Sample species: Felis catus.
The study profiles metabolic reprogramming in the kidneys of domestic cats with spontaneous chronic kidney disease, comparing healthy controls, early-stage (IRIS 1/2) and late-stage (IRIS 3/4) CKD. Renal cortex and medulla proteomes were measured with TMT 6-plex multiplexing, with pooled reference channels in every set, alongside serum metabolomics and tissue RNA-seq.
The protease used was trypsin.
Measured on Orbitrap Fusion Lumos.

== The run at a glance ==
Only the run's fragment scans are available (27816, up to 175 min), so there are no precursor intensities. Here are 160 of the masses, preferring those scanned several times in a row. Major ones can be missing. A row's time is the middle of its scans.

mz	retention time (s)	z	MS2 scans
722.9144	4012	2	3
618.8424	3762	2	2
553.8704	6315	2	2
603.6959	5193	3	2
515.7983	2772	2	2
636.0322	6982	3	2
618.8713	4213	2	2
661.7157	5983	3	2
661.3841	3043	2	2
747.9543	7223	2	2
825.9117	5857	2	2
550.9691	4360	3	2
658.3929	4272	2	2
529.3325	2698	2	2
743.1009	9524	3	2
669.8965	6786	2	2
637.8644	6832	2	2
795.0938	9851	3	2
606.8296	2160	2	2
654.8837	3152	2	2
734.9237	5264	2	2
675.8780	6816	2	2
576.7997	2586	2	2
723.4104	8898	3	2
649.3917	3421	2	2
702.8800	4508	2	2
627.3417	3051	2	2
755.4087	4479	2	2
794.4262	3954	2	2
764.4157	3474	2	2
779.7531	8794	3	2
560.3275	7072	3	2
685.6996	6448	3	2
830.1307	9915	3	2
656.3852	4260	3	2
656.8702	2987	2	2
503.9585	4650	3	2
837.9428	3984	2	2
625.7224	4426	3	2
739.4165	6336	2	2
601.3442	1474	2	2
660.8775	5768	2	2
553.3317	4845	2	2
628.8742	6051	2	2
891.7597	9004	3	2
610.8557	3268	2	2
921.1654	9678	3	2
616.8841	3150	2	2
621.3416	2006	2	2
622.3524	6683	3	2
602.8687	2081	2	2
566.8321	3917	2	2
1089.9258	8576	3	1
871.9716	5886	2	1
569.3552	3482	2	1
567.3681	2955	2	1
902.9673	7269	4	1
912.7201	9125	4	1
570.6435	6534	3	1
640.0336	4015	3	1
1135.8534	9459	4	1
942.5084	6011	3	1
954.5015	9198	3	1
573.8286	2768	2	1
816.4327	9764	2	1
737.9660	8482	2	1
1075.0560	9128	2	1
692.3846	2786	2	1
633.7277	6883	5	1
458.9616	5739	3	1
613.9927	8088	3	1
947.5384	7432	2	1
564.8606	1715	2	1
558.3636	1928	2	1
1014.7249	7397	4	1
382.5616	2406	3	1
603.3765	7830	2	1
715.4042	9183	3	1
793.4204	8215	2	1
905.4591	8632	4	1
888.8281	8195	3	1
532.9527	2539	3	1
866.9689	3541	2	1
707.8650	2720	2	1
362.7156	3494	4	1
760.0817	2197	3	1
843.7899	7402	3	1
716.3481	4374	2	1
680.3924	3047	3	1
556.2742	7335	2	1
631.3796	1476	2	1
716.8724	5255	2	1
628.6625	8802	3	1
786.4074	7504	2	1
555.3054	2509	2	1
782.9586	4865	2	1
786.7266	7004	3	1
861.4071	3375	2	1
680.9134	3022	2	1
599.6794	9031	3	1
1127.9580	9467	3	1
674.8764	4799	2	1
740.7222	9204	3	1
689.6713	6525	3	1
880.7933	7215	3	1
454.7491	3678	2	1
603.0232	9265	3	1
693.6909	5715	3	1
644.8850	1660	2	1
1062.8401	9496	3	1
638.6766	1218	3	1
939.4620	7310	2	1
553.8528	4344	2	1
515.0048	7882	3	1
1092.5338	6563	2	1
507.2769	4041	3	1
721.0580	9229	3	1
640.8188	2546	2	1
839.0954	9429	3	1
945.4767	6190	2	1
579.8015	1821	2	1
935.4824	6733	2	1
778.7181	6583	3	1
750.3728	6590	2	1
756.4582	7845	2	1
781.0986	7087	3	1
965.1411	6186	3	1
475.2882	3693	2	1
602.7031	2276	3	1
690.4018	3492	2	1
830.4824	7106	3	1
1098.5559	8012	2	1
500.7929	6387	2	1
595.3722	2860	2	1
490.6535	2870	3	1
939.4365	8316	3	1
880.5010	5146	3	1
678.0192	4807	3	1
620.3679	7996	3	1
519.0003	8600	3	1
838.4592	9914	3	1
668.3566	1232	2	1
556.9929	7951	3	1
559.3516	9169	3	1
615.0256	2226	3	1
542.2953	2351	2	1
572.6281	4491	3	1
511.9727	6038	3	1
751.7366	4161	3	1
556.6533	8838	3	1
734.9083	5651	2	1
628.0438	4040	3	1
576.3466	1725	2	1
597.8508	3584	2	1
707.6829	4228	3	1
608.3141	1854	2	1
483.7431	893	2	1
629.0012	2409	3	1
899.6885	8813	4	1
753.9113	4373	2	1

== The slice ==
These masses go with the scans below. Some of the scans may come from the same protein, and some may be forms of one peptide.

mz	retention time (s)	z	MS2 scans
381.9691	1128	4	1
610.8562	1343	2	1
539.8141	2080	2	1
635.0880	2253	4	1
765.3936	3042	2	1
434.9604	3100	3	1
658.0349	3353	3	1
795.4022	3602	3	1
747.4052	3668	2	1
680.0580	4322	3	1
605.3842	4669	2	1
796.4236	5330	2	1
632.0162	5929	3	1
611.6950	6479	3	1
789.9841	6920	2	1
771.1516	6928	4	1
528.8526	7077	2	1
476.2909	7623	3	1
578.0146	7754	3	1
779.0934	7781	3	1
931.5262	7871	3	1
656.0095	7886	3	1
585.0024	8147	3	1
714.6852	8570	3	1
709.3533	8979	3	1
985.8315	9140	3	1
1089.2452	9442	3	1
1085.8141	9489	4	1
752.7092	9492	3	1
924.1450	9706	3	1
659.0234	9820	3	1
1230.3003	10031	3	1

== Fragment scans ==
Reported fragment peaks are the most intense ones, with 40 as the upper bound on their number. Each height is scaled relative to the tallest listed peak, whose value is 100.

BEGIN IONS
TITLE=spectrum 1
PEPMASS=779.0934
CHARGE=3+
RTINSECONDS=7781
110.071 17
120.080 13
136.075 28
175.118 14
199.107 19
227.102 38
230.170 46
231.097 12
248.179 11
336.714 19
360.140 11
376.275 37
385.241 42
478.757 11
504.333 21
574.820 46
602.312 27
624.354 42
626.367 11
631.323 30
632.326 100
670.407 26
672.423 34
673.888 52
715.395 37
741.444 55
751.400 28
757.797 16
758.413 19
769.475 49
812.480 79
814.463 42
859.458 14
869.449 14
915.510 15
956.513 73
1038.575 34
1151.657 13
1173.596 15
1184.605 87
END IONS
Sequence: (+229.16)-GIVNGAAPELPMPTSGPVVGSR (90%)
From: V-type proton ATPase subunit B, brain isoform (PGM1, A0ABI7ZMF7)
What each peak is:
- 1184.605: y12
- 812.480: b7
- 956.513: y10
- 741.444: b6
- 230.170: tag ion
- 1038.575: b9
- 670.407: b5
- 758.413: y8
- 859.458: y9
- 175.118: y1
- 1151.657: b10
- 478.757: y10++

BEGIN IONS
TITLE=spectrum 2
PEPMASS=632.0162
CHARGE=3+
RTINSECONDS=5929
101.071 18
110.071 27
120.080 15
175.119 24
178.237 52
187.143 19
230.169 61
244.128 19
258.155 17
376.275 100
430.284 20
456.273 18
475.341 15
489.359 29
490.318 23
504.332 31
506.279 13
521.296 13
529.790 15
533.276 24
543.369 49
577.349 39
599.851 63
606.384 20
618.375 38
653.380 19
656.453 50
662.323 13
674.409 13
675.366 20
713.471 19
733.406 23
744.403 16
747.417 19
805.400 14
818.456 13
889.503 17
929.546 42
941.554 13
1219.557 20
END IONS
Sequence: (+229.16)-SLLLGTDM(+15.99)AENQK(+229.16) (99%)
From: Pyridine nucleotide-disulfide oxidoreductase domain-containing protein 2 (PYROXD2, A0ABI7YAR8)
What each peak is:
- 376.275: y1
- 230.169: tag ion
- 656.453: b4
- 543.369: b3
- 929.546: b7
- 618.375: y3
- 504.332: y2
- 430.284: b2
- 713.471: b5
- 747.417: y4
- 101.071: Q immonium
- 818.456: y5

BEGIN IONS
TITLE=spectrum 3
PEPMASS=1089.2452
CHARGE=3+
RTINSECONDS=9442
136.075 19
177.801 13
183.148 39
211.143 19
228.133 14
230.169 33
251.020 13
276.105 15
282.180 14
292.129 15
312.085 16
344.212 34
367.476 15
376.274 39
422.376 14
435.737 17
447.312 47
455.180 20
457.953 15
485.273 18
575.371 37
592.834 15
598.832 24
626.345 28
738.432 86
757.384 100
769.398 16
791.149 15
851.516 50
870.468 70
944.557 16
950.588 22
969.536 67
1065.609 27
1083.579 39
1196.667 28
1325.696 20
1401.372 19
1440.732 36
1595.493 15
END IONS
Sequence: (+229.16)-NPNAMLVNLEDPLASTYQDVLYQAK(+229.16) (99%)
From: IQ motif containing GTPase activating protein 1 (IQGAP1, A0ABI7Y4J9)
What each peak is:
- 757.384: b5
- 738.432: y4
- 870.468: b6
- 969.536: b7
- 851.516: y5
- 447.312: y2
- 183.148: internal PL-CO
- 376.274: y1
- 1083.579: b8
- 575.371: y3
- 1440.732: b11
- 344.212: b1
- 230.169: tag ion
- 626.345: b4
- 1196.667: b9
- 1065.609: y7
- 950.588: y6
- 1325.696: b10
- 211.143: internal PL
- 136.075: Y immonium
- 292.129: internal YQ
- 228.133: internal NL
- 282.180: internal PLA

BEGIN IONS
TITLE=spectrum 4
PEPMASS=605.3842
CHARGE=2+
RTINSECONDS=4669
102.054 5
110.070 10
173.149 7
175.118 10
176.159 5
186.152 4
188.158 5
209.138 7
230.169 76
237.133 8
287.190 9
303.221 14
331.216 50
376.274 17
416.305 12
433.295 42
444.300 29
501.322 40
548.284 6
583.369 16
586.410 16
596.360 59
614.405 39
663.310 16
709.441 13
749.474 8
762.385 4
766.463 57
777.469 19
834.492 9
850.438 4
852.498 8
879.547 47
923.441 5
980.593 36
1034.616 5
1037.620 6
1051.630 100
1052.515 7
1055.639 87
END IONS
Sequence: (+229.16)-TLGLYGK(+229.16) (98%)
From: glutathione transferase (GSTP1, A0ABI7Z468)
What each peak is:
- 230.169: tag ion
- 596.360: y3
- 766.463: y5
- 331.216: b1
- 879.547: y6
- 433.295: y2
- 501.322: b3
- 614.405: b4
- 444.300: b2
- 777.469: b5
- 376.274: y1
- 586.410: a4
- 303.221: a1
- 709.441: y4
- 416.305: a2
- 834.492: b6
- 749.474: a5

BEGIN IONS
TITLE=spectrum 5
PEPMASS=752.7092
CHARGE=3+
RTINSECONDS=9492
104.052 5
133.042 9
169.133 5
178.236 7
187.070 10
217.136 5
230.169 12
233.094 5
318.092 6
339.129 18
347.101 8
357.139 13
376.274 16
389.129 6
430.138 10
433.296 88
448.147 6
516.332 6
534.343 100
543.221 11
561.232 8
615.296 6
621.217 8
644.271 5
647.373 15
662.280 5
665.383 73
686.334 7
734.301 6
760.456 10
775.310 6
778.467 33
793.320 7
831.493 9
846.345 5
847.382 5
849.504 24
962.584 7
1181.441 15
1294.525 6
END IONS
Sequence: unassigned

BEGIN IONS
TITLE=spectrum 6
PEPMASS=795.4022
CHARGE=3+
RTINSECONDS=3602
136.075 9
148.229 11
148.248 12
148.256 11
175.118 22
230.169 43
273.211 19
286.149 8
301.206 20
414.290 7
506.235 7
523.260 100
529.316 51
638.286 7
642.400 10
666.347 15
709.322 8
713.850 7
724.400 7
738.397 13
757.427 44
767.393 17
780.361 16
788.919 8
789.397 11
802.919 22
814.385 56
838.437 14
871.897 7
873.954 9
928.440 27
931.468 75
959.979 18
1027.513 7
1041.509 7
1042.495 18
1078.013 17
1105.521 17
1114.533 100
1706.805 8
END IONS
Sequence: (+229.16)-ALDLDSNC(+57.02)K(+229.16)EAADGYQR (99%)
From: Stress-induced-phosphoprotein 1 (STIP1, A0ABI8AM07)
What each peak is:
- 523.260: y4
- 931.468: b13++
- 814.385: y12++
- 529.316: b3
- 757.427: b5
- 230.169: tag ion
- 928.440: y14++
- 802.919: b10++
- 175.118: y1
- 301.206: b1
- 273.211: a1
- 959.979: b14++
- 1042.495: y16++
- 780.361: y7
- 838.437: b11++
- 738.397: b9++
- 789.397: precursor-H2O+++
- 642.400: b4
- 136.075: Y immonium
- 873.954: b12++
- 709.322: y6
- 286.149: y2-NH3
- 414.290: b2
- 871.897: y13++
- 638.286: y5
- 506.235: y4-NH3
- 1041.509: b15++
- 713.850: y10++

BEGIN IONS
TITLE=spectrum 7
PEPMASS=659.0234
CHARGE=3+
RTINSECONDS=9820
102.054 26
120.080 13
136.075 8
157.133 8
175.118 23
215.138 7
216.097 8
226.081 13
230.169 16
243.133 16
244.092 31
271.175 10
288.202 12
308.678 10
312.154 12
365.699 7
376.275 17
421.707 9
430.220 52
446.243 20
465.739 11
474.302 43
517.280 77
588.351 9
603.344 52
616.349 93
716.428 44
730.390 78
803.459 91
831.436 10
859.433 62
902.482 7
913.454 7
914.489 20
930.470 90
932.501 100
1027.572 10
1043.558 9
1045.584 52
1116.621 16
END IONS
Sequence: (+229.16)-TDAVNEALESLESVLR (99%)
From: Utrophin (UTRN, A0ABI7X2K6)
What each peak is:
- 932.501: y8
- 616.349: b4
- 803.459: y7
- 930.470: b7
- 730.390: b5
- 517.280: b3
- 859.433: b6
- 603.344: y5
- 1045.584: y9
- 716.428: y6
- 474.302: y4
- 244.092: internal NE
- 102.054: E immonium
- 175.118: y1
- 914.489: y8-H2O
- 446.243: b2
- 1116.621: y10
- 230.169: tag ion
- 243.133: internal LE
- 226.081: internal NE-H2O
- 288.202: y2
- 271.175: y2-NH3
- 831.436: a6
- 1027.572: y9-H2O
- 1043.558: b8
- 588.351: a4
- 216.097: internal NE-CO
- 215.138: internal LE-CO

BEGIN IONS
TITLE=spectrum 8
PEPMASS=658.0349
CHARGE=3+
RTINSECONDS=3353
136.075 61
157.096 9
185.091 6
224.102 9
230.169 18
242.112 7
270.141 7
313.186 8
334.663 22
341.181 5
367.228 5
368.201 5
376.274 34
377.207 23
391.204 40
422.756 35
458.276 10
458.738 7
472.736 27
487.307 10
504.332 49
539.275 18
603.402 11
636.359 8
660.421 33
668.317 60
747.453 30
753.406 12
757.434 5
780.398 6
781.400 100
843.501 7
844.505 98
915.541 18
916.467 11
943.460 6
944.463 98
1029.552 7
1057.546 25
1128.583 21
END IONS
Sequence: (+229.16)-HGDEIYIAPSGVQK(+229.16) (99%)
From: Methylthioribulose-1-phosphate dehydratase (APIP, A0ABI7YLJ1)
What each peak is:
- 781.400: b5
- 844.505: y6
- 944.463: b6
- 136.075: Y immonium
- 668.317: b4
- 504.332: y2
- 391.204: b5++
- 422.756: y6++
- 376.274: y1
- 660.421: y4
- 747.453: y5
- 472.736: b6++
- 1057.546: b7
- 334.663: b4++
- 1128.583: b8
- 539.275: b3
- 230.169: tag ion
- 915.541: y7
- 753.406: a5
- 916.467: a6
- 603.402: y3
- 458.276: y7++
- 487.307: y2-NH3
- 157.096: internal GV
- 224.102: internal PSG-H2O
- 270.141: b3++
- 242.112: internal PSG
- 1029.552: a7
- 185.091: internal PS
- 341.181: internal PSGV
- 367.228: b1

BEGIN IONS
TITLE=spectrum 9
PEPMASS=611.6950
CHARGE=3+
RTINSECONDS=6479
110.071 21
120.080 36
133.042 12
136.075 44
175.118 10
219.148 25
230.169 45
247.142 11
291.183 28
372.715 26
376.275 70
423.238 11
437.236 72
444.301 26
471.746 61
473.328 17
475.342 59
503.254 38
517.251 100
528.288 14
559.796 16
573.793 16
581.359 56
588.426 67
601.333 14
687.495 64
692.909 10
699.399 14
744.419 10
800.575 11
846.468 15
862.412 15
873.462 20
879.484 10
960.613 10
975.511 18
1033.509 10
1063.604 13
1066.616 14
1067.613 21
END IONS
Sequence: (+229.16)-TLHYEC(+57.02)IVLVK(+229.16) (99%)
From: Nudix hydrolase domain-containing protein (NUDT5, A0ABI7Z1V7)
What each peak is:
- 517.251: b6++
- 437.236: b5++
- 376.275: y1
- 588.426: y3
- 687.495: y4
- 475.342: y2
- 581.359: b3
- 230.169: tag ion
- 136.075: Y immonium
- 291.183: b3++
- 444.301: b2
- 372.715: b4++
- 110.071: H immonium
- 873.462: b5
- 573.793: b7++
- 133.042: C(cam) immonium
- 800.575: y5
- 960.613: y6
- 744.419: b4

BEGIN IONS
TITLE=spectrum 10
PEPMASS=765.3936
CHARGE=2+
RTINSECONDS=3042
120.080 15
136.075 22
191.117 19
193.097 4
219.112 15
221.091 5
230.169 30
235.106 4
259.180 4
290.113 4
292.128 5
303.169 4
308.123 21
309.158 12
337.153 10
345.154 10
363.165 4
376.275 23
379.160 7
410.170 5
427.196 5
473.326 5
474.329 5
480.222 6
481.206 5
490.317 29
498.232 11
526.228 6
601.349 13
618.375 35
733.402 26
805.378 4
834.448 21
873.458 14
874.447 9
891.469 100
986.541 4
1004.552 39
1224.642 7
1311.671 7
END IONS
Sequence: AFSGYLGTDQNK(+229.16) (99%)
From: S-formylglutathione hydrolase (ESD, A0ABI7ZFB1)
What each peak is:
- 891.469: y6
- 1004.552: y7
- 618.375: y3
- 230.169: tag ion
- 490.317: y2
- 733.402: y4
- 376.275: y1
- 136.075: Y immonium
- 834.448: y5
- 308.123: internal SGY
- 191.117: a2
- 219.112: b2
- 120.080: F immonium
- 873.458: y6-H2O
- 601.349: y3-NH3
- 498.232: a5
- 345.154: b4-H2O
- 874.447: y6-NH3
- 1224.642: y9
- 1311.671: y10
- 526.228: b5
- 292.128: internal FSG
- 221.091: internal GY
- 363.165: b4
- 235.106: internal FS
- 986.541: y7-H2O
- 290.113: internal SGY-H2O
- 193.097: internal GY-CO

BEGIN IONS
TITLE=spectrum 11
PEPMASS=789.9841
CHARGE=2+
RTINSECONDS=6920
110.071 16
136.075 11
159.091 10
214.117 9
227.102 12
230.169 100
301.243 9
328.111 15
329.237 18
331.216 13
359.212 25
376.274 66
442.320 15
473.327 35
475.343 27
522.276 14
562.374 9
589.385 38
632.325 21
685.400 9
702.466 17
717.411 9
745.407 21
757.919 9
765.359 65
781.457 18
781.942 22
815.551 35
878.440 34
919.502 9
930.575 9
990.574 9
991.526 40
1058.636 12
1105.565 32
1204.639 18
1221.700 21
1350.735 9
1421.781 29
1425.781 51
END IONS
Sequence: (+229.16)-VLFSSNGGIVK(+229.16) (99%)
From: Polypyrimidine tract-binding protein 1 (PTBP1, A0ABI8A5M5)
What each peak is:
- 230.169: tag ion
- 376.274: y1
- 589.385: b3
- 475.343: y2
- 329.237: b1
- 702.466: y5
- 442.320: b2
- 990.574: y8
- 301.243: a1

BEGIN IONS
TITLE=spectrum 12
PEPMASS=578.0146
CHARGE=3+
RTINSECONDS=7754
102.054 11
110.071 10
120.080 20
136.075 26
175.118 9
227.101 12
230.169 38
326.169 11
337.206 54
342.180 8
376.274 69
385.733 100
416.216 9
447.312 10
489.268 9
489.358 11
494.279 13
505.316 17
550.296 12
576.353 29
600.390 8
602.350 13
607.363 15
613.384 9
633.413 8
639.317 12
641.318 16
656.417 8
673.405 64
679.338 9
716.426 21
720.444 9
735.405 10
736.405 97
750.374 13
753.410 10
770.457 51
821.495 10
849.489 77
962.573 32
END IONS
Sequence: (+229.16)-TYIELLPPAEK(+229.16) (99%)
From: Sorbin and SH3 domain containing 1 (SORBS1, A0ABI7WUS8)
What each peak is:
- 385.733: y5++
- 736.405: b4
- 849.489: b5
- 376.274: y1
- 673.405: y4
- 337.206: y4++
- 770.457: y5
- 230.169: tag ion
- 962.573: b6
- 576.353: y3
- 136.075: Y immonium
- 505.316: y2
- 607.363: b3
- 494.279: b2
- 102.054: E immonium
- 821.495: a5

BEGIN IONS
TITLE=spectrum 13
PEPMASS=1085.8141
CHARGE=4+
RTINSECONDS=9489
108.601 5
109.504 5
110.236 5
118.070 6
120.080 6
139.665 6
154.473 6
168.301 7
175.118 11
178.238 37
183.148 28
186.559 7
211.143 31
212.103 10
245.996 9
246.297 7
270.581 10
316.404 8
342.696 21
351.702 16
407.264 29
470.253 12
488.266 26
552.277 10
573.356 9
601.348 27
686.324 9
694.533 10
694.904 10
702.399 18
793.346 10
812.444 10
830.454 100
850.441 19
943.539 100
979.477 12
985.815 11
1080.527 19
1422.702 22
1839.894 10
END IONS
Sequence: (+229.16)-NGSITQIPILTMPNDDITHPIPDLTGYITEGQIYVDR (90%)
From: V-type proton ATPase subunit B, brain isoform (PGM1, A0ABI7ZMF7)
What each peak is:
- 830.454: b6
- 943.539: b7
- 211.143: internal IP
- 183.148: internal IP-CO
- 601.348: b4
- 488.266: b3
- 850.441: y7
- 1080.527: y9
- 702.399: b5
- 979.477: y8
- 470.253: b3-H2O
- 175.118: y1
- 812.444: b6-H2O
- 1839.894: y16
- 212.103: internal PN
- 552.277: y4
- 573.356: a4

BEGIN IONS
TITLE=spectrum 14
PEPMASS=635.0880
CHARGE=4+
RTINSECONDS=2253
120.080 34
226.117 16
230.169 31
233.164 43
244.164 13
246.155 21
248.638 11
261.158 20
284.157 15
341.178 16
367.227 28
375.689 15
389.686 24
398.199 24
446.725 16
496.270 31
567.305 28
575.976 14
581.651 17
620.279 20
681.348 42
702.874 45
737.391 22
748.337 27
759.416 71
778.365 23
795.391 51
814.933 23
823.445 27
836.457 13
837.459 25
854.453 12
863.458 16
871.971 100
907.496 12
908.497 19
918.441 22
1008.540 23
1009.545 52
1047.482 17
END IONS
Sequence: (+229.16)-HEANNPQLK(+229.16)EGLQNMEAR (99%)
From: Stress-induced-phosphoprotein 1 (STIP1, A0ABI8AM07)
What each peak is:
- 871.971: y13++
- 759.416: y11++
- 795.391: b5
- 702.874: y10++
- 681.348: b4
- 496.270: b2
- 230.169: tag ion
- 367.227: b1
- 567.305: b3
- 748.337: y6
- 823.445: y12++
- 398.199: b5++
- 389.686: b5-NH3++
- 778.365: b5-NH3
- 814.933: y12-NH3++
- 918.441: y8
- 246.155: y2
- 620.279: y5
- 581.651: y13+++
- 1047.482: y9
- 863.458: y13-NH3++
- 226.117: internal PQ
- 341.178: b4++
- 446.725: b6++
- 284.157: b3++
- 248.638: b2++

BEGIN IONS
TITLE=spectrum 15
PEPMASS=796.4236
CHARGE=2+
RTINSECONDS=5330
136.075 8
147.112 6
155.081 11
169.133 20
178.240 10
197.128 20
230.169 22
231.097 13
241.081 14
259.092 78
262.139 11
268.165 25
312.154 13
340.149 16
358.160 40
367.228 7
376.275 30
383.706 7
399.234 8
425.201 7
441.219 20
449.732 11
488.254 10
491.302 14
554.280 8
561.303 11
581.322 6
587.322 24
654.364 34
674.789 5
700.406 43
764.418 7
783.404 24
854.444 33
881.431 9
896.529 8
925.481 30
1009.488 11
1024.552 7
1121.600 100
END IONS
Sequence: EEVIPVAAEYDK(+229.16) (99%)
From: Medium-chain specific acyl-CoA dehydrogenase, mitochondrial (ALDH1A3, A0ABI7Y1A1)
What each peak is:
- 1121.600: y8
- 259.092: b2
- 358.160: b3
- 654.364: y3
- 854.444: y5
- 376.275: y1
- 925.481: y6
- 268.165: internal PVA
- 783.404: y4
- 230.169: tag ion
- 197.128: internal PV
- 169.133: internal PV-CO
- 340.149: b3-H2O
- 491.302: y2
- 241.081: b2-H2O
- 231.097: a2
- 561.303: y8++
- 136.075: Y immonium
- 1024.552: y7

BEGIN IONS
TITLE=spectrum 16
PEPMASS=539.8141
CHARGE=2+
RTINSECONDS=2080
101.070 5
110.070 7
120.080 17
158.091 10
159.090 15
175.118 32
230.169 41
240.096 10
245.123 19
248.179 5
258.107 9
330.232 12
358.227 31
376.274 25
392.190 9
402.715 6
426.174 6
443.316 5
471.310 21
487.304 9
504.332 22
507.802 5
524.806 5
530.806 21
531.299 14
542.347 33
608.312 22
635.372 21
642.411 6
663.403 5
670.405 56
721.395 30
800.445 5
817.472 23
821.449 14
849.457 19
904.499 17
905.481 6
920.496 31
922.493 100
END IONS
Sequence: (+229.16)-QIAQFSR (99%)
From: Pyridine nucleotide-disulfide oxidoreductase domain-containing protein 2 (PYROXD2, A0ABI7YAR8)
What each peak is:
- 670.405: b4
- 230.169: tag ion
- 542.347: b3
- 175.118: y1
- 358.227: b1
- 721.395: y6
- 817.472: b5
- 608.312: y5
- 530.806: precursor-H2O++
- 471.310: b2
- 245.123: y2-NH3
- 120.080: F immonium
- 904.499: b6
- 531.299: precursor-NH3++
- 330.232: a1
- 158.091: y1-NH3
- 392.190: y3-NH3
- 642.411: a4
- 101.070: Q immonium
- 800.445: b5-NH3
- 443.316: a2

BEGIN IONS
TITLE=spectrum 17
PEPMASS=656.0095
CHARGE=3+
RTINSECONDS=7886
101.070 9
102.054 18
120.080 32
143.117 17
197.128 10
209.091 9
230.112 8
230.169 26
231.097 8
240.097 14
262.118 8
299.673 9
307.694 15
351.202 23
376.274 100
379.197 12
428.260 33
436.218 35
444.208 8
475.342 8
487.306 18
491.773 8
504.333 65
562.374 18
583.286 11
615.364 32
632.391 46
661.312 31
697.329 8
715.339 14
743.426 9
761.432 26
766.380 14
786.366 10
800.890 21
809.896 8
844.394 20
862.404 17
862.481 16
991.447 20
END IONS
Sequence: EPGLGFNFELTEQQK(+229.16) (99%)
From: Medium-chain specific acyl-CoA dehydrogenase, mitochondrial (ALDH1A3, A0ABI7Y1A1)
What each peak is:
- 376.274: y1
- 504.333: y2
- 632.391: y3
- 436.218: b5-H2O
- 120.080: F immonium
- 615.364: y3-NH3
- 761.432: y4
- 230.169: tag ion
- 844.394: b8-H2O
- 991.447: b9
- 102.054: a1
- 487.306: y2-NH3
- 862.404: b8
- 862.481: y5
- 715.339: b7
- 379.197: b4-H2O
- 583.286: b6-H2O
- 743.426: y4-H2O
- 101.070: Q immonium
- 209.091: b2-H2O
- 231.097: internal TE
- 262.118: internal FN
- 697.329: b7-H2O

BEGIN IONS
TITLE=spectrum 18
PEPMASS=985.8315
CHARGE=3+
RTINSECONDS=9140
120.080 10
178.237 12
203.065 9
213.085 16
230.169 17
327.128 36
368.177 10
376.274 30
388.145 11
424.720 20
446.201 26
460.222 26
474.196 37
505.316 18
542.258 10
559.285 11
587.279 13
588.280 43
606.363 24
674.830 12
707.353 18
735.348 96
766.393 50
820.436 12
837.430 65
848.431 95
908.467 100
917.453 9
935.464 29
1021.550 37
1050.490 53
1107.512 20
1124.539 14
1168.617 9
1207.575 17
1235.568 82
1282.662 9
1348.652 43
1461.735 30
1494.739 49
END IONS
Sequence: (+229.16)-DDQFLSDGQLLPDNFIAAC(+57.02)TEK(+229.16) (99%)
From: S-formylglutathione hydrolase (ESD, A0ABI7ZFB1)
What each peak is:
- 908.467: y6
- 735.348: b4
- 848.431: b5
- 1235.568: b9
- 837.430: y5
- 1050.490: b7
- 766.393: y4
- 1494.739: y11
- 1348.652: b10
- 588.280: b3
- 1021.550: y7
- 474.196: internal PDNF
- 327.128: internal PDN
- 376.274: y1
- 1461.735: b11
- 935.464: b6
- 460.222: b2
- 606.363: y3
- 1107.512: b8
- 505.316: y2
- 707.353: a4
- 1207.575: a9
- 230.169: tag ion
- 213.085: internal PD
- 587.279: internal PDNFI
- 820.436: a5
- 388.145: internal SDGQ
- 120.080: F immonium
- 1282.662: y9
- 917.453: b6-H2O
- 1168.617: y8
- 203.065: internal SD

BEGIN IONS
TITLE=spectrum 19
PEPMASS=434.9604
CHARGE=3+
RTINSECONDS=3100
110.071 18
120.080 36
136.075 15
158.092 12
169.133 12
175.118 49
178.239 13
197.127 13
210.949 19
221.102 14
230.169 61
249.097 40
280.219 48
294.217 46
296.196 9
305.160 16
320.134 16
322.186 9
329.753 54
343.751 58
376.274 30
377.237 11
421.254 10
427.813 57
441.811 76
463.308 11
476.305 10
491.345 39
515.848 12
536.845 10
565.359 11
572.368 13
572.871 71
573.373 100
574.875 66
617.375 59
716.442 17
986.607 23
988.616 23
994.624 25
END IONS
Sequence: (+229.16)-K(+229.16)VPVVFR (99%)
From: S-formylglutathione hydrolase (ESD, A0ABI7ZFB1)
What each peak is:
- 441.811: b4++
- 230.169: tag ion
- 617.375: y5
- 343.751: b2++
- 175.118: y1
- 294.217: b1++
- 491.345: b5++
- 120.080: F immonium
- 716.442: y6
- 305.160: y2-NH3
- 158.092: y1-NH3
- 421.254: y3
- 296.196: internal VPV
- 322.186: y2

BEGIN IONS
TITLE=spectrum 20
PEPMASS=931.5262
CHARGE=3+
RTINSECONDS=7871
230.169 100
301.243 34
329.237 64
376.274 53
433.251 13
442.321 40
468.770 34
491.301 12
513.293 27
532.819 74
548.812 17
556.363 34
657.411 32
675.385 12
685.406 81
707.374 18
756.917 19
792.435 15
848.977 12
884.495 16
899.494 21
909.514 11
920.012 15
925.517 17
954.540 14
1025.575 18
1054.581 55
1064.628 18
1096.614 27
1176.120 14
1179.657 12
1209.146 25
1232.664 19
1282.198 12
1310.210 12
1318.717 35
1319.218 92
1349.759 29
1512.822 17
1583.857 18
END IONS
Sequence: (+229.16)-VINEPTAAALAYGLDK(+229.16)SEDK(+229.16) (99%)
From: Stress-70 protein, mitochondrial (HSPA9, A0ABI7Z9Y6)
What each peak is:
- 230.169: tag ion
- 685.406: b4
- 532.819: y5++
- 329.237: b1
- 1054.581: y16++
- 376.274: y1
- 442.321: b2
- 556.363: b3
- 301.243: a1
- 657.411: a4
- 1349.759: y8
- 1096.614: b9
- 1209.146: b19++
- 1232.664: y19++
- 756.917: y9++
- 1025.575: b8
- 1583.857: y10
- 1064.628: y5
- 707.374: y4
- 1512.822: y9
- 925.517: precursor-H2O+++
- 884.495: y12++
- 920.012: y13++
- 792.435: y10++
- 1176.120: y18++
- 954.540: b7
- 675.385: y8++
- 848.977: y11++
- 1179.657: y6
- 491.301: y2

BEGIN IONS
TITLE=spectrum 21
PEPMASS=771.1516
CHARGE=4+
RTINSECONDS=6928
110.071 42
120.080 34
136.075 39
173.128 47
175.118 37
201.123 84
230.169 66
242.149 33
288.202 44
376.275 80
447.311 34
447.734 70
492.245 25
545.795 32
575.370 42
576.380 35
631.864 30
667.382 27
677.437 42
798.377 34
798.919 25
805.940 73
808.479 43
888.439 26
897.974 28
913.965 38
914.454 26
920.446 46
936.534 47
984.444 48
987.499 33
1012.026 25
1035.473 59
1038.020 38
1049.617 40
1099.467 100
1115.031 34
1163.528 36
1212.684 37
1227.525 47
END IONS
Sequence: (+229.16)-GHGAINDLTFTEEVDMK(+229.16)EMEK(+229.16) (90%)
From: Inter-alpha-trypsin inhibitor heavy chain H3 (ITIH3, A0ABI8ADT4)
What each peak is:
- 376.275: y1
- 447.734: b7++
- 230.169: tag ion
- 110.071: H immonium
- 1038.020: y13++
- 913.965: y11++
- 120.080: F immonium
- 242.149: internal GAI
- 987.499: y12++
- 545.795: b9-H2O++
- 798.919: y9++

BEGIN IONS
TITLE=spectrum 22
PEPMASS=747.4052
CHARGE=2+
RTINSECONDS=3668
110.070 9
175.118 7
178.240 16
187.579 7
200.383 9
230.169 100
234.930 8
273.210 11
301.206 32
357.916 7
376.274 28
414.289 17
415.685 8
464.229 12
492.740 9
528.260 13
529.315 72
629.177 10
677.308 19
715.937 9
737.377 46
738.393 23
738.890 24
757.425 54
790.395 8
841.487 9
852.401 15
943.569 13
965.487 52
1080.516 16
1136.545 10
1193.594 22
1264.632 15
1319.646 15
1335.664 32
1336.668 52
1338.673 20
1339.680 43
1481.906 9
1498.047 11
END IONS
Against scan 6, this peptide measures about 890.39 Da lighter. The peaks in common include that scan's b1, b2, b3 and b5.
Sequence: (+229.16)-ALDLDSNC(+57.02)K(+229.16) (99%)
From: Stress-induced-phosphoprotein 1 (STIP1, A0ABI8AM07)
What each peak is:
- 230.169: tag ion
- 529.315: b3
- 757.425: b5
- 965.487: y6
- 737.377: y4
- 301.206: b1
- 376.274: y1
- 738.890: precursor-NH3++
- 738.393: precursor-H2O++
- 1193.594: y8
- 414.289: b2
- 1080.516: y7
- 852.401: y5
- 273.210: a1

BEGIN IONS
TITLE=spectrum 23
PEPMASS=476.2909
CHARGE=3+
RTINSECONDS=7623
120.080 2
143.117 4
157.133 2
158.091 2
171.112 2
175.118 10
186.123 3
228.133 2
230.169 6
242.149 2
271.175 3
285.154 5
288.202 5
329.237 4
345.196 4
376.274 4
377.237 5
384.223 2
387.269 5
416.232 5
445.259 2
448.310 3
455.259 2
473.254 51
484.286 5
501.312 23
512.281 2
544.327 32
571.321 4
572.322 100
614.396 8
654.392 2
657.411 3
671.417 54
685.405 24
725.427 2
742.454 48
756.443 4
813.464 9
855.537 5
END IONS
Sequence: (+229.16)-DAGVIAGLNVLR (99%)
From: Heat shock protein family A (Hsp70) member 1B (LOC105260573, A0ABI7Y0D6)
What each peak is:
- 572.322: b4
- 671.417: y6
- 473.254: b3
- 742.454: y7
- 544.327: a4
- 685.405: b5
- 501.312: y4
- 175.118: y1
- 813.464: b7
- 614.396: y5
- 230.169: tag ion
- 288.202: y2
- 484.286: y4-NH3
- 416.232: b2
- 387.269: y3
- 855.537: y8
- 285.154: internal GLN
- 345.196: b1
- 756.443: b6
- 143.117: internal GL-CO
- 271.175: y2-NH3
- 657.411: a5
- 654.392: y6-NH3
- 445.259: a3
- 725.427: y7-NH3
- 228.133: internal LN
- 171.112: internal GL
- 384.223: internal GLNV
- 158.091: y1-NH3
- 242.149: internal IAG

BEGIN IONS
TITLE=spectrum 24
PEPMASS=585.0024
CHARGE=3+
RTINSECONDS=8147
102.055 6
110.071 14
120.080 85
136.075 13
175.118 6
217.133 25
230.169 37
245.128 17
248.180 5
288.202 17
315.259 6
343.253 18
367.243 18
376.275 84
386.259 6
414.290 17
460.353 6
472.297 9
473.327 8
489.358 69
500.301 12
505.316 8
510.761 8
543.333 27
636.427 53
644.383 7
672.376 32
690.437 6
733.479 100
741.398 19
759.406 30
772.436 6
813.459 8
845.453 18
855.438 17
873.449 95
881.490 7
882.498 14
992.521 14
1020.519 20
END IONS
Sequence: (+229.16)-IAEESNFPFIK(+229.16) (99%)
From: Vesicle-fusing ATPase (NSF, A0ABI7Y1H0)
What each peak is:
- 733.479: y4
- 873.449: b6
- 120.080: F immonium
- 376.275: y1
- 489.358: y2
- 636.427: y3
- 230.169: tag ion
- 672.376: b4
- 759.406: b5
- 543.333: b3
- 217.133: internal FP-CO
- 1020.519: b7
- 741.398: b5-H2O
- 845.453: a6
- 367.243: y4++
- 343.253: b1
- 245.128: internal FP
- 855.438: b6-H2O
- 414.290: b2
- 992.521: a7
- 644.383: a4
- 315.259: a1
- 102.055: E immonium

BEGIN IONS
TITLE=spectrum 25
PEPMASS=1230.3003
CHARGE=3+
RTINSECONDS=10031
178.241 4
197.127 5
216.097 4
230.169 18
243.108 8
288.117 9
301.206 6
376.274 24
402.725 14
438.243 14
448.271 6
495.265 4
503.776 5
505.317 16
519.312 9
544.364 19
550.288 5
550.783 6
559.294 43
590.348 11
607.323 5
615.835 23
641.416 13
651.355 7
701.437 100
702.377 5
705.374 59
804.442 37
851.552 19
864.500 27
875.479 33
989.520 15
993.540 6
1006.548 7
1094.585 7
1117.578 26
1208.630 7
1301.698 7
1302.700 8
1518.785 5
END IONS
Sequence: (+229.16)-AFAADVANQLATDAVQIFGGSGFNTEYPVEK(+229.16) (99%)
From: Medium-chain specific acyl-CoA dehydrogenase, mitochondrial (ALDH1A3, A0ABI7Y1A1)
What each peak is:
- 701.437: y4
- 705.374: b5
- 804.442: b6
- 875.479: b7
- 864.500: y5
- 1117.578: b9
- 376.274: y1
- 230.169: tag ion
- 505.317: y2
- 989.520: b8
- 590.348: b4
- 519.312: b3
- 288.117: internal ATD
- 243.108: internal NQ
- 1302.700: b11 iso1
- 1301.698: b11
- 1208.630: y8
- 1094.585: y7
- 448.271: b2
- 993.540: y6
- 301.206: b1
- 197.127: internal PV
- 216.097: internal NT

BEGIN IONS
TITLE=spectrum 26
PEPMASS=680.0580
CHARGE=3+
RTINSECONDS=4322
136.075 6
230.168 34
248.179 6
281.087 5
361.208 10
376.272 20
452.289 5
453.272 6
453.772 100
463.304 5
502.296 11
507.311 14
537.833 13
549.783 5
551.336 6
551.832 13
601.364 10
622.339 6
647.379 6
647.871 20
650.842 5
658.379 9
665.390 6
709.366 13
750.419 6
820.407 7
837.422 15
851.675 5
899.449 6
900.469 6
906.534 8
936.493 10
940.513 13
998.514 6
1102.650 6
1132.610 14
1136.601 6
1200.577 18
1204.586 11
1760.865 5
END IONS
Sequence: (+229.16)-K(+229.16)FGDPVVQSDMK(+229.16) (99%)
From: Heat shock protein family A (Hsp70) member 1B (LOC105260573, A0ABI7Y0D6)
What each peak is:
- 453.772: b4++
- 230.168: tag ion
- 376.272: y1
- 837.422: y5
- 1132.610: y8
- 507.311: y2
- 709.366: y4
- 551.832: b6++
- 502.296: b5++
- 601.364: b7++
- 936.493: y6
- 906.534: b4
- 820.407: y5-NH3
- 622.339: y3
- 665.390: b8++
- 1102.650: b6

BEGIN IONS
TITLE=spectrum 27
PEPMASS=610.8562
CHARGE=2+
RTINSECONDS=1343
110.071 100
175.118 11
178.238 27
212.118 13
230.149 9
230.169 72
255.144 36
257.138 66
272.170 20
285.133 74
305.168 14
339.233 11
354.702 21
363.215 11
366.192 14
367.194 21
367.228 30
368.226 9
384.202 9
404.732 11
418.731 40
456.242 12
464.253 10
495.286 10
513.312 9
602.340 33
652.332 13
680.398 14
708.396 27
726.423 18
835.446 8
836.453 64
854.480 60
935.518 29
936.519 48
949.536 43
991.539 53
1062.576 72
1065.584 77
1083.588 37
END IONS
Sequence: (+229.16)-HQNVQLPR (99%)
From: Polypyrimidine tract-binding protein 1 (PTBP1, A0ABI8A5M5)
What each peak is:
- 110.071: H immonium
- 230.169: tag ion
- 836.453: b5
- 854.480: y7
- 949.536: b6
- 418.731: b5++
- 255.144: y2-NH3
- 602.340: precursor-NH3++
- 367.228: b1
- 708.396: b4
- 354.702: b4++
- 272.170: y2
- 726.423: y6
- 680.398: a4
- 175.118: y1
- 339.233: a1
- 495.286: b2
- 513.312: y4
- 368.226: y3-NH3

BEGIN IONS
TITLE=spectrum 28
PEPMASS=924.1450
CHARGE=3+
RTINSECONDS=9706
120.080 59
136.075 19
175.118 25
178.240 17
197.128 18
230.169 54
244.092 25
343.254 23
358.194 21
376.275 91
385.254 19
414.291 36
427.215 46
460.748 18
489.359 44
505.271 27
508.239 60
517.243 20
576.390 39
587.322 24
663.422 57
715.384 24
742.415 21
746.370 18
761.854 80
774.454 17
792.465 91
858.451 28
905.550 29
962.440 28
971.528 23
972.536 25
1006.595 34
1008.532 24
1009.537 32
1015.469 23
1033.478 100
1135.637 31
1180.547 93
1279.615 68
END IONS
Sequence: (+229.16)-ELDQC(+57.02)SAFVNEIETIESSLK(+229.16) (99%)
From: Utrophin (UTRN, A0ABI7X2K6)
What each peak is:
- 1033.478: b7
- 1180.547: b8
- 376.275: y1
- 792.465: y5
- 1279.615: b9
- 120.080: F immonium
- 663.422: y4
- 230.169: tag ion
- 489.359: y2
- 576.390: y3
- 1006.595: y7
- 1135.637: y8
- 905.550: y6
- 962.440: b6
- 244.092: internal DQ
- 715.384: b4
- 587.322: b3
- 1015.469: b7-H2O
- 774.454: y5-H2O

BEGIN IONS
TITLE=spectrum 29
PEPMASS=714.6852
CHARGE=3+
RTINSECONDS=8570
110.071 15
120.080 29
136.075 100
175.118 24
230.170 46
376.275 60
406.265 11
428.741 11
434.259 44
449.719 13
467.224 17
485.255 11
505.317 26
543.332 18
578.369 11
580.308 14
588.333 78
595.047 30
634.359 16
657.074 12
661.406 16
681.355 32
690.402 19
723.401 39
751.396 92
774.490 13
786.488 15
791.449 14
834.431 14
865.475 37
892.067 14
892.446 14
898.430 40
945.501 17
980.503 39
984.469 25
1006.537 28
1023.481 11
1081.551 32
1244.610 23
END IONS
Sequence: (+229.16)-GFPGYM(+15.99)YTDLATIYER (99%)
From: V-type proton ATPase subunit B, brain isoform (PGM1, A0ABI7ZMF7)
What each peak is:
- 136.075: Y immonium
- 751.396: b5
- 588.333: b4
- 230.170: tag ion
- 434.259: b2
- 898.430: b6
- 980.503: y8
- 723.401: a5
- 865.475: y7
- 681.355: y5
- 1081.551: y9
- 120.080: F immonium
- 175.118: y1
- 1244.610: y10
- 467.224: y3
- 580.308: y4
- 834.431: b6-CH4SO
- 406.265: a2
Probable co-eluting peptide: (+229.16)-IAEFTTNLMEEEEK(+229.16), 3+, precursor 714.71. Ions: y1 376.275, y2 505.317, b3 543.332, y3 634.359, b4 690.402, b5 791.449, y5 892.446, b7 1006.537, y6 1023.481

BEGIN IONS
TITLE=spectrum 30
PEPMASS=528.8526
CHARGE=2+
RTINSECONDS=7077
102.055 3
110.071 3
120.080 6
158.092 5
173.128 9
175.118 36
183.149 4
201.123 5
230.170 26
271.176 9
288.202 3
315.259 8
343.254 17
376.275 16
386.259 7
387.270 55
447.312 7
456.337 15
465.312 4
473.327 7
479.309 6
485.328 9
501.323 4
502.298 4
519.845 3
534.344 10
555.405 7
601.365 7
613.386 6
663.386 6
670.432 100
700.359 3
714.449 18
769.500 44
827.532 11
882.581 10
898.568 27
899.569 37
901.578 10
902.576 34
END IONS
Sequence: (+229.16)-LIVDVIR (90%)
From: IQ motif containing GTPase activating protein 1 (IQGAP1, A0ABI7Y4J9)
What each peak is:
- 670.432: b4
- 387.270: y3
- 769.500: b5
- 175.118: y1
- 230.170: tag ion
- 714.449: y6
- 343.254: b1
- 456.337: b2
- 882.581: b6
- 271.176: y2-NH3
- 315.259: a1
- 555.405: b3
- 601.365: y5
- 158.092: y1-NH3
- 502.298: y4
- 519.845: precursor-H2O++
- 288.202: y2

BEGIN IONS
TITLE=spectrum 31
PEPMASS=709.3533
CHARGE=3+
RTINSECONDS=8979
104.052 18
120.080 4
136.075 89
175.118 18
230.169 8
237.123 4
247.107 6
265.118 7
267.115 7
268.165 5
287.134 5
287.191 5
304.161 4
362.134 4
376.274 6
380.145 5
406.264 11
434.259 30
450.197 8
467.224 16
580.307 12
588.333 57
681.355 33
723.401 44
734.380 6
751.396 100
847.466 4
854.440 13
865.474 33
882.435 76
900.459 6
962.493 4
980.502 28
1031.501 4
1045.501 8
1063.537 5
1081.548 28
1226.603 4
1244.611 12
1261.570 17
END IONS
Compared with scan 29, this peptide measures about 16.00 Da lighter. Recurring here: that scan's y1, y3, y4, y5, y7, y8, y9 and y10. Shifted by that mass: scan 29's b6 to 882.435.
Sequence: (+229.16)-GFPGYMYTDLATIYER (99%)
From: V-type proton ATPase subunit B, brain isoform (PGM1, A0ABI7ZMF7)
What each peak is:
- 751.396: b5
- 136.075: Y immonium
- 882.435: b6
- 588.333: b4
- 723.401: a5
- 681.355: y5
- 865.474: y7
- 434.259: b2
- 980.502: y8
- 1081.548: y9
- 175.118: y1
- 104.052: M immonium
- 1261.570: b9
- 467.224: y3
- 854.440: a6
- 1244.611: y10
- 580.307: y4
- 406.264: a2
- 1045.501: b7
- 450.197: y3-NH3
- 230.169: tag ion
- 265.118: internal YT
- 247.107: internal YT-H2O
- 734.380: y6-H2O
- 1063.537: y9-H2O
- 287.134: y2-NH3
- 380.145: internal YTD
- 287.191: b1
- 1226.603: y10-H2O
- 304.161: y2
- 120.080: F immonium
- 237.123: internal YT-CO
- 847.466: y7-H2O
- 362.134: internal YTD-H2O
- 962.493: y8-H2O

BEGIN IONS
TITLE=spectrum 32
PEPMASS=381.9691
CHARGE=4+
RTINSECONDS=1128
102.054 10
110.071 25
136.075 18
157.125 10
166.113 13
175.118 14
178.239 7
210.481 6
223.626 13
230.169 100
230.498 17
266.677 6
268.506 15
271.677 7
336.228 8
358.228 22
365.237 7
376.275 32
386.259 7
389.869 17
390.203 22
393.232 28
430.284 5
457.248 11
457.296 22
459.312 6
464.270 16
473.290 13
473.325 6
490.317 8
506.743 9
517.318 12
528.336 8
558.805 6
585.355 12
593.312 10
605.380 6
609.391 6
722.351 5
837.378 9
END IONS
Sequence: (+229.16)-YAEEDRRK(+229.16) (85%); or none of these (15%)
From: Stress-70 protein, mitochondrial (HSPA9, A0ABI7Z9Y6)
What each peak is:
- 230.169: tag ion
- 376.275: y1
- 393.232: b1
- 136.075: Y immonium
- 464.270: b2
- 268.506: y4+++
- 593.312: b3
- 102.054: E immonium
- 837.378: b5
- 336.228: y3-NH3++
- 365.237: a1
- 722.351: b4

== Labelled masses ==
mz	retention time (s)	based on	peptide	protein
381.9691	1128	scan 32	(+229.16)-YAEEDRRK(+229.16)	HSPA9
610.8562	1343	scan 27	(+229.16)-HQNVQLPR	PTBP1
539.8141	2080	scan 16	(+229.16)-QIAQFSR	PYROXD2
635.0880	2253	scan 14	(+229.16)-HEANNPQLK(+229.16)EGLQNMEAR	STIP1
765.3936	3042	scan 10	AFSGYLGTDQNK(+229.16)	ESD
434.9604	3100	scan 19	(+229.16)-K(+229.16)VPVVFR	ESD
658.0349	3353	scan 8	(+229.16)-HGDEIYIAPSGVQK(+229.16)	APIP
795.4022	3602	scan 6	(+229.16)-ALDLDSNC(+57.02)K(+229.16)EAADGYQR	STIP1
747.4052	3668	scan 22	(+229.16)-ALDLDSNC(+57.02)K(+229.16)	STIP1
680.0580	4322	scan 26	(+229.16)-K(+229.16)FGDPVVQSDMK(+229.16)	Heat shock protein family A (Hsp70) member 1B (A0ABI7Y0D6)
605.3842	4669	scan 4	(+229.16)-TLGLYGK(+229.16)	GSTP1
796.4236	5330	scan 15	EEVIPVAAEYDK(+229.16)	ALDH1A3
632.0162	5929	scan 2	(+229.16)-SLLLGTDM(+15.99)AENQK(+229.16)	PYROXD2
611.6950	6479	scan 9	(+229.16)-TLHYEC(+57.02)IVLVK(+229.16)	NUDT5
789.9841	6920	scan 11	(+229.16)-VLFSSNGGIVK(+229.16)	PTBP1
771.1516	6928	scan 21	(+229.16)-GHGAINDLTFTEEVDMK(+229.16)EMEK(+229.16)	ITIH3
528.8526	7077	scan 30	(+229.16)-LIVDVIR	IQGAP1
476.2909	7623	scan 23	(+229.16)-DAGVIAGLNVLR	Heat shock protein family A (Hsp70) member 1B (A0ABI7Y0D6)
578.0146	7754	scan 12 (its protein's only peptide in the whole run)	(+229.16)-TYIELLPPAEK(+229.16)	SORBS1 (rests on one peptide)
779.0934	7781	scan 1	(+229.16)-GIVNGAAPELPMPTSGPVVGSR	PGM1
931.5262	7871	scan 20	(+229.16)-VINEPTAAALAYGLDK(+229.16)SEDK(+229.16)	HSPA9
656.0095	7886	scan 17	EPGLGFNFELTEQQK(+229.16)	ALDH1A3
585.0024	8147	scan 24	(+229.16)-IAEESNFPFIK(+229.16)	NSF
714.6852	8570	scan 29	(+229.16)-GFPGYM(+15.99)YTDLATIYER	PGM1
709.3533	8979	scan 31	(+229.16)-GFPGYMYTDLATIYER	PGM1
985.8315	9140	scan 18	(+229.16)-DDQFLSDGQLLPDNFIAAC(+57.02)TEK(+229.16)	ESD
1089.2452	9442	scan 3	(+229.16)-NPNAMLVNLEDPLASTYQDVLYQAK(+229.16)	IQGAP1
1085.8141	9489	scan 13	(+229.16)-NGSITQIPILTMPNDDITHPIPDLTGYITEGQIYVDR	PGM1
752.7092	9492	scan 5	unlabelled	-
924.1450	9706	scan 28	(+229.16)-ELDQC(+57.02)SAFVNEIETIESSLK(+229.16)	UTRN
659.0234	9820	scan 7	(+229.16)-TDAVNEALESLESVLR	UTRN
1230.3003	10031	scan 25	(+229.16)-AFAADVANQLATDAVQIFGGSGFNTEYPVEK(+229.16)	ALDH1A3

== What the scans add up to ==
- Scans 1, 13, 29 and 31: 3 peptides of V-type proton ATPase subunit B, brain isoform (PGM1, A0ABI7ZMF7). These scans cover residues 149-170, 480-495 and 503-539 of its 669 residues.
- Scans 2 and 16: 2 peptides of Pyridine nucleotide-disulfide oxidoreductase domain-containing protein 2 (PYROXD2, A0ABI7YAR8). These scans cover residues 134-153 of its 581 residues.
- Scans 3 and 30: 2 peptides of IQ motif containing GTPase activating protein 1 (IQGAP1, A0ABI7Y4J9). These scans cover residues 242-266 and 1391-1397 of its 1657 residues.
- Scans 6, 14 and 22: 3 peptides of Stress-induced-phosphoprotein 1 (STIP1, A0ABI8AM07). These scans cover residues 101-118 and 454-470 of its 630 residues.
- Scans 7 and 28: 2 peptides of Utrophin (UTRN, A0ABI7X2K6). These scans cover residues 1058-1077 and 1269-1284 of its 3436 residues.
- Scans 10, 18 and 19: 3 peptides of S-formylglutathione hydrolase (ESD, A0ABI7ZFB1). These scans cover residues 187-198 and 225-253 of its 282 residues.
- Scans 11 and 27: 2 peptides of Polypyrimidine tract-binding protein 1 (PTBP1, A0ABI8A5M5). These scans cover residues 437-444 and 498-508 of its 557 residues.
- Scans 15, 17 and 25: 3 peptides of Medium-chain specific acyl-CoA dehydrogenase, mitochondrial (ALDH1A3, A0ABI7Y1A1). These scans cover residues 92-106, 118-129 and 419-449 of its 481 residues.
- Scans 20 and 32: 2 peptides of Stress-70 protein, mitochondrial (HSPA9, A0ABI7Z9Y6). These scans cover residues 219-238 and 568-575 of its 679 residues.
- Scans 23 and 26: 2 peptides of Heat shock protein family A (Hsp70) member 1B (LOC105260573, A0ABI7Y0D6). These scans cover residues 77-88 and 160-171 of its 641 residues.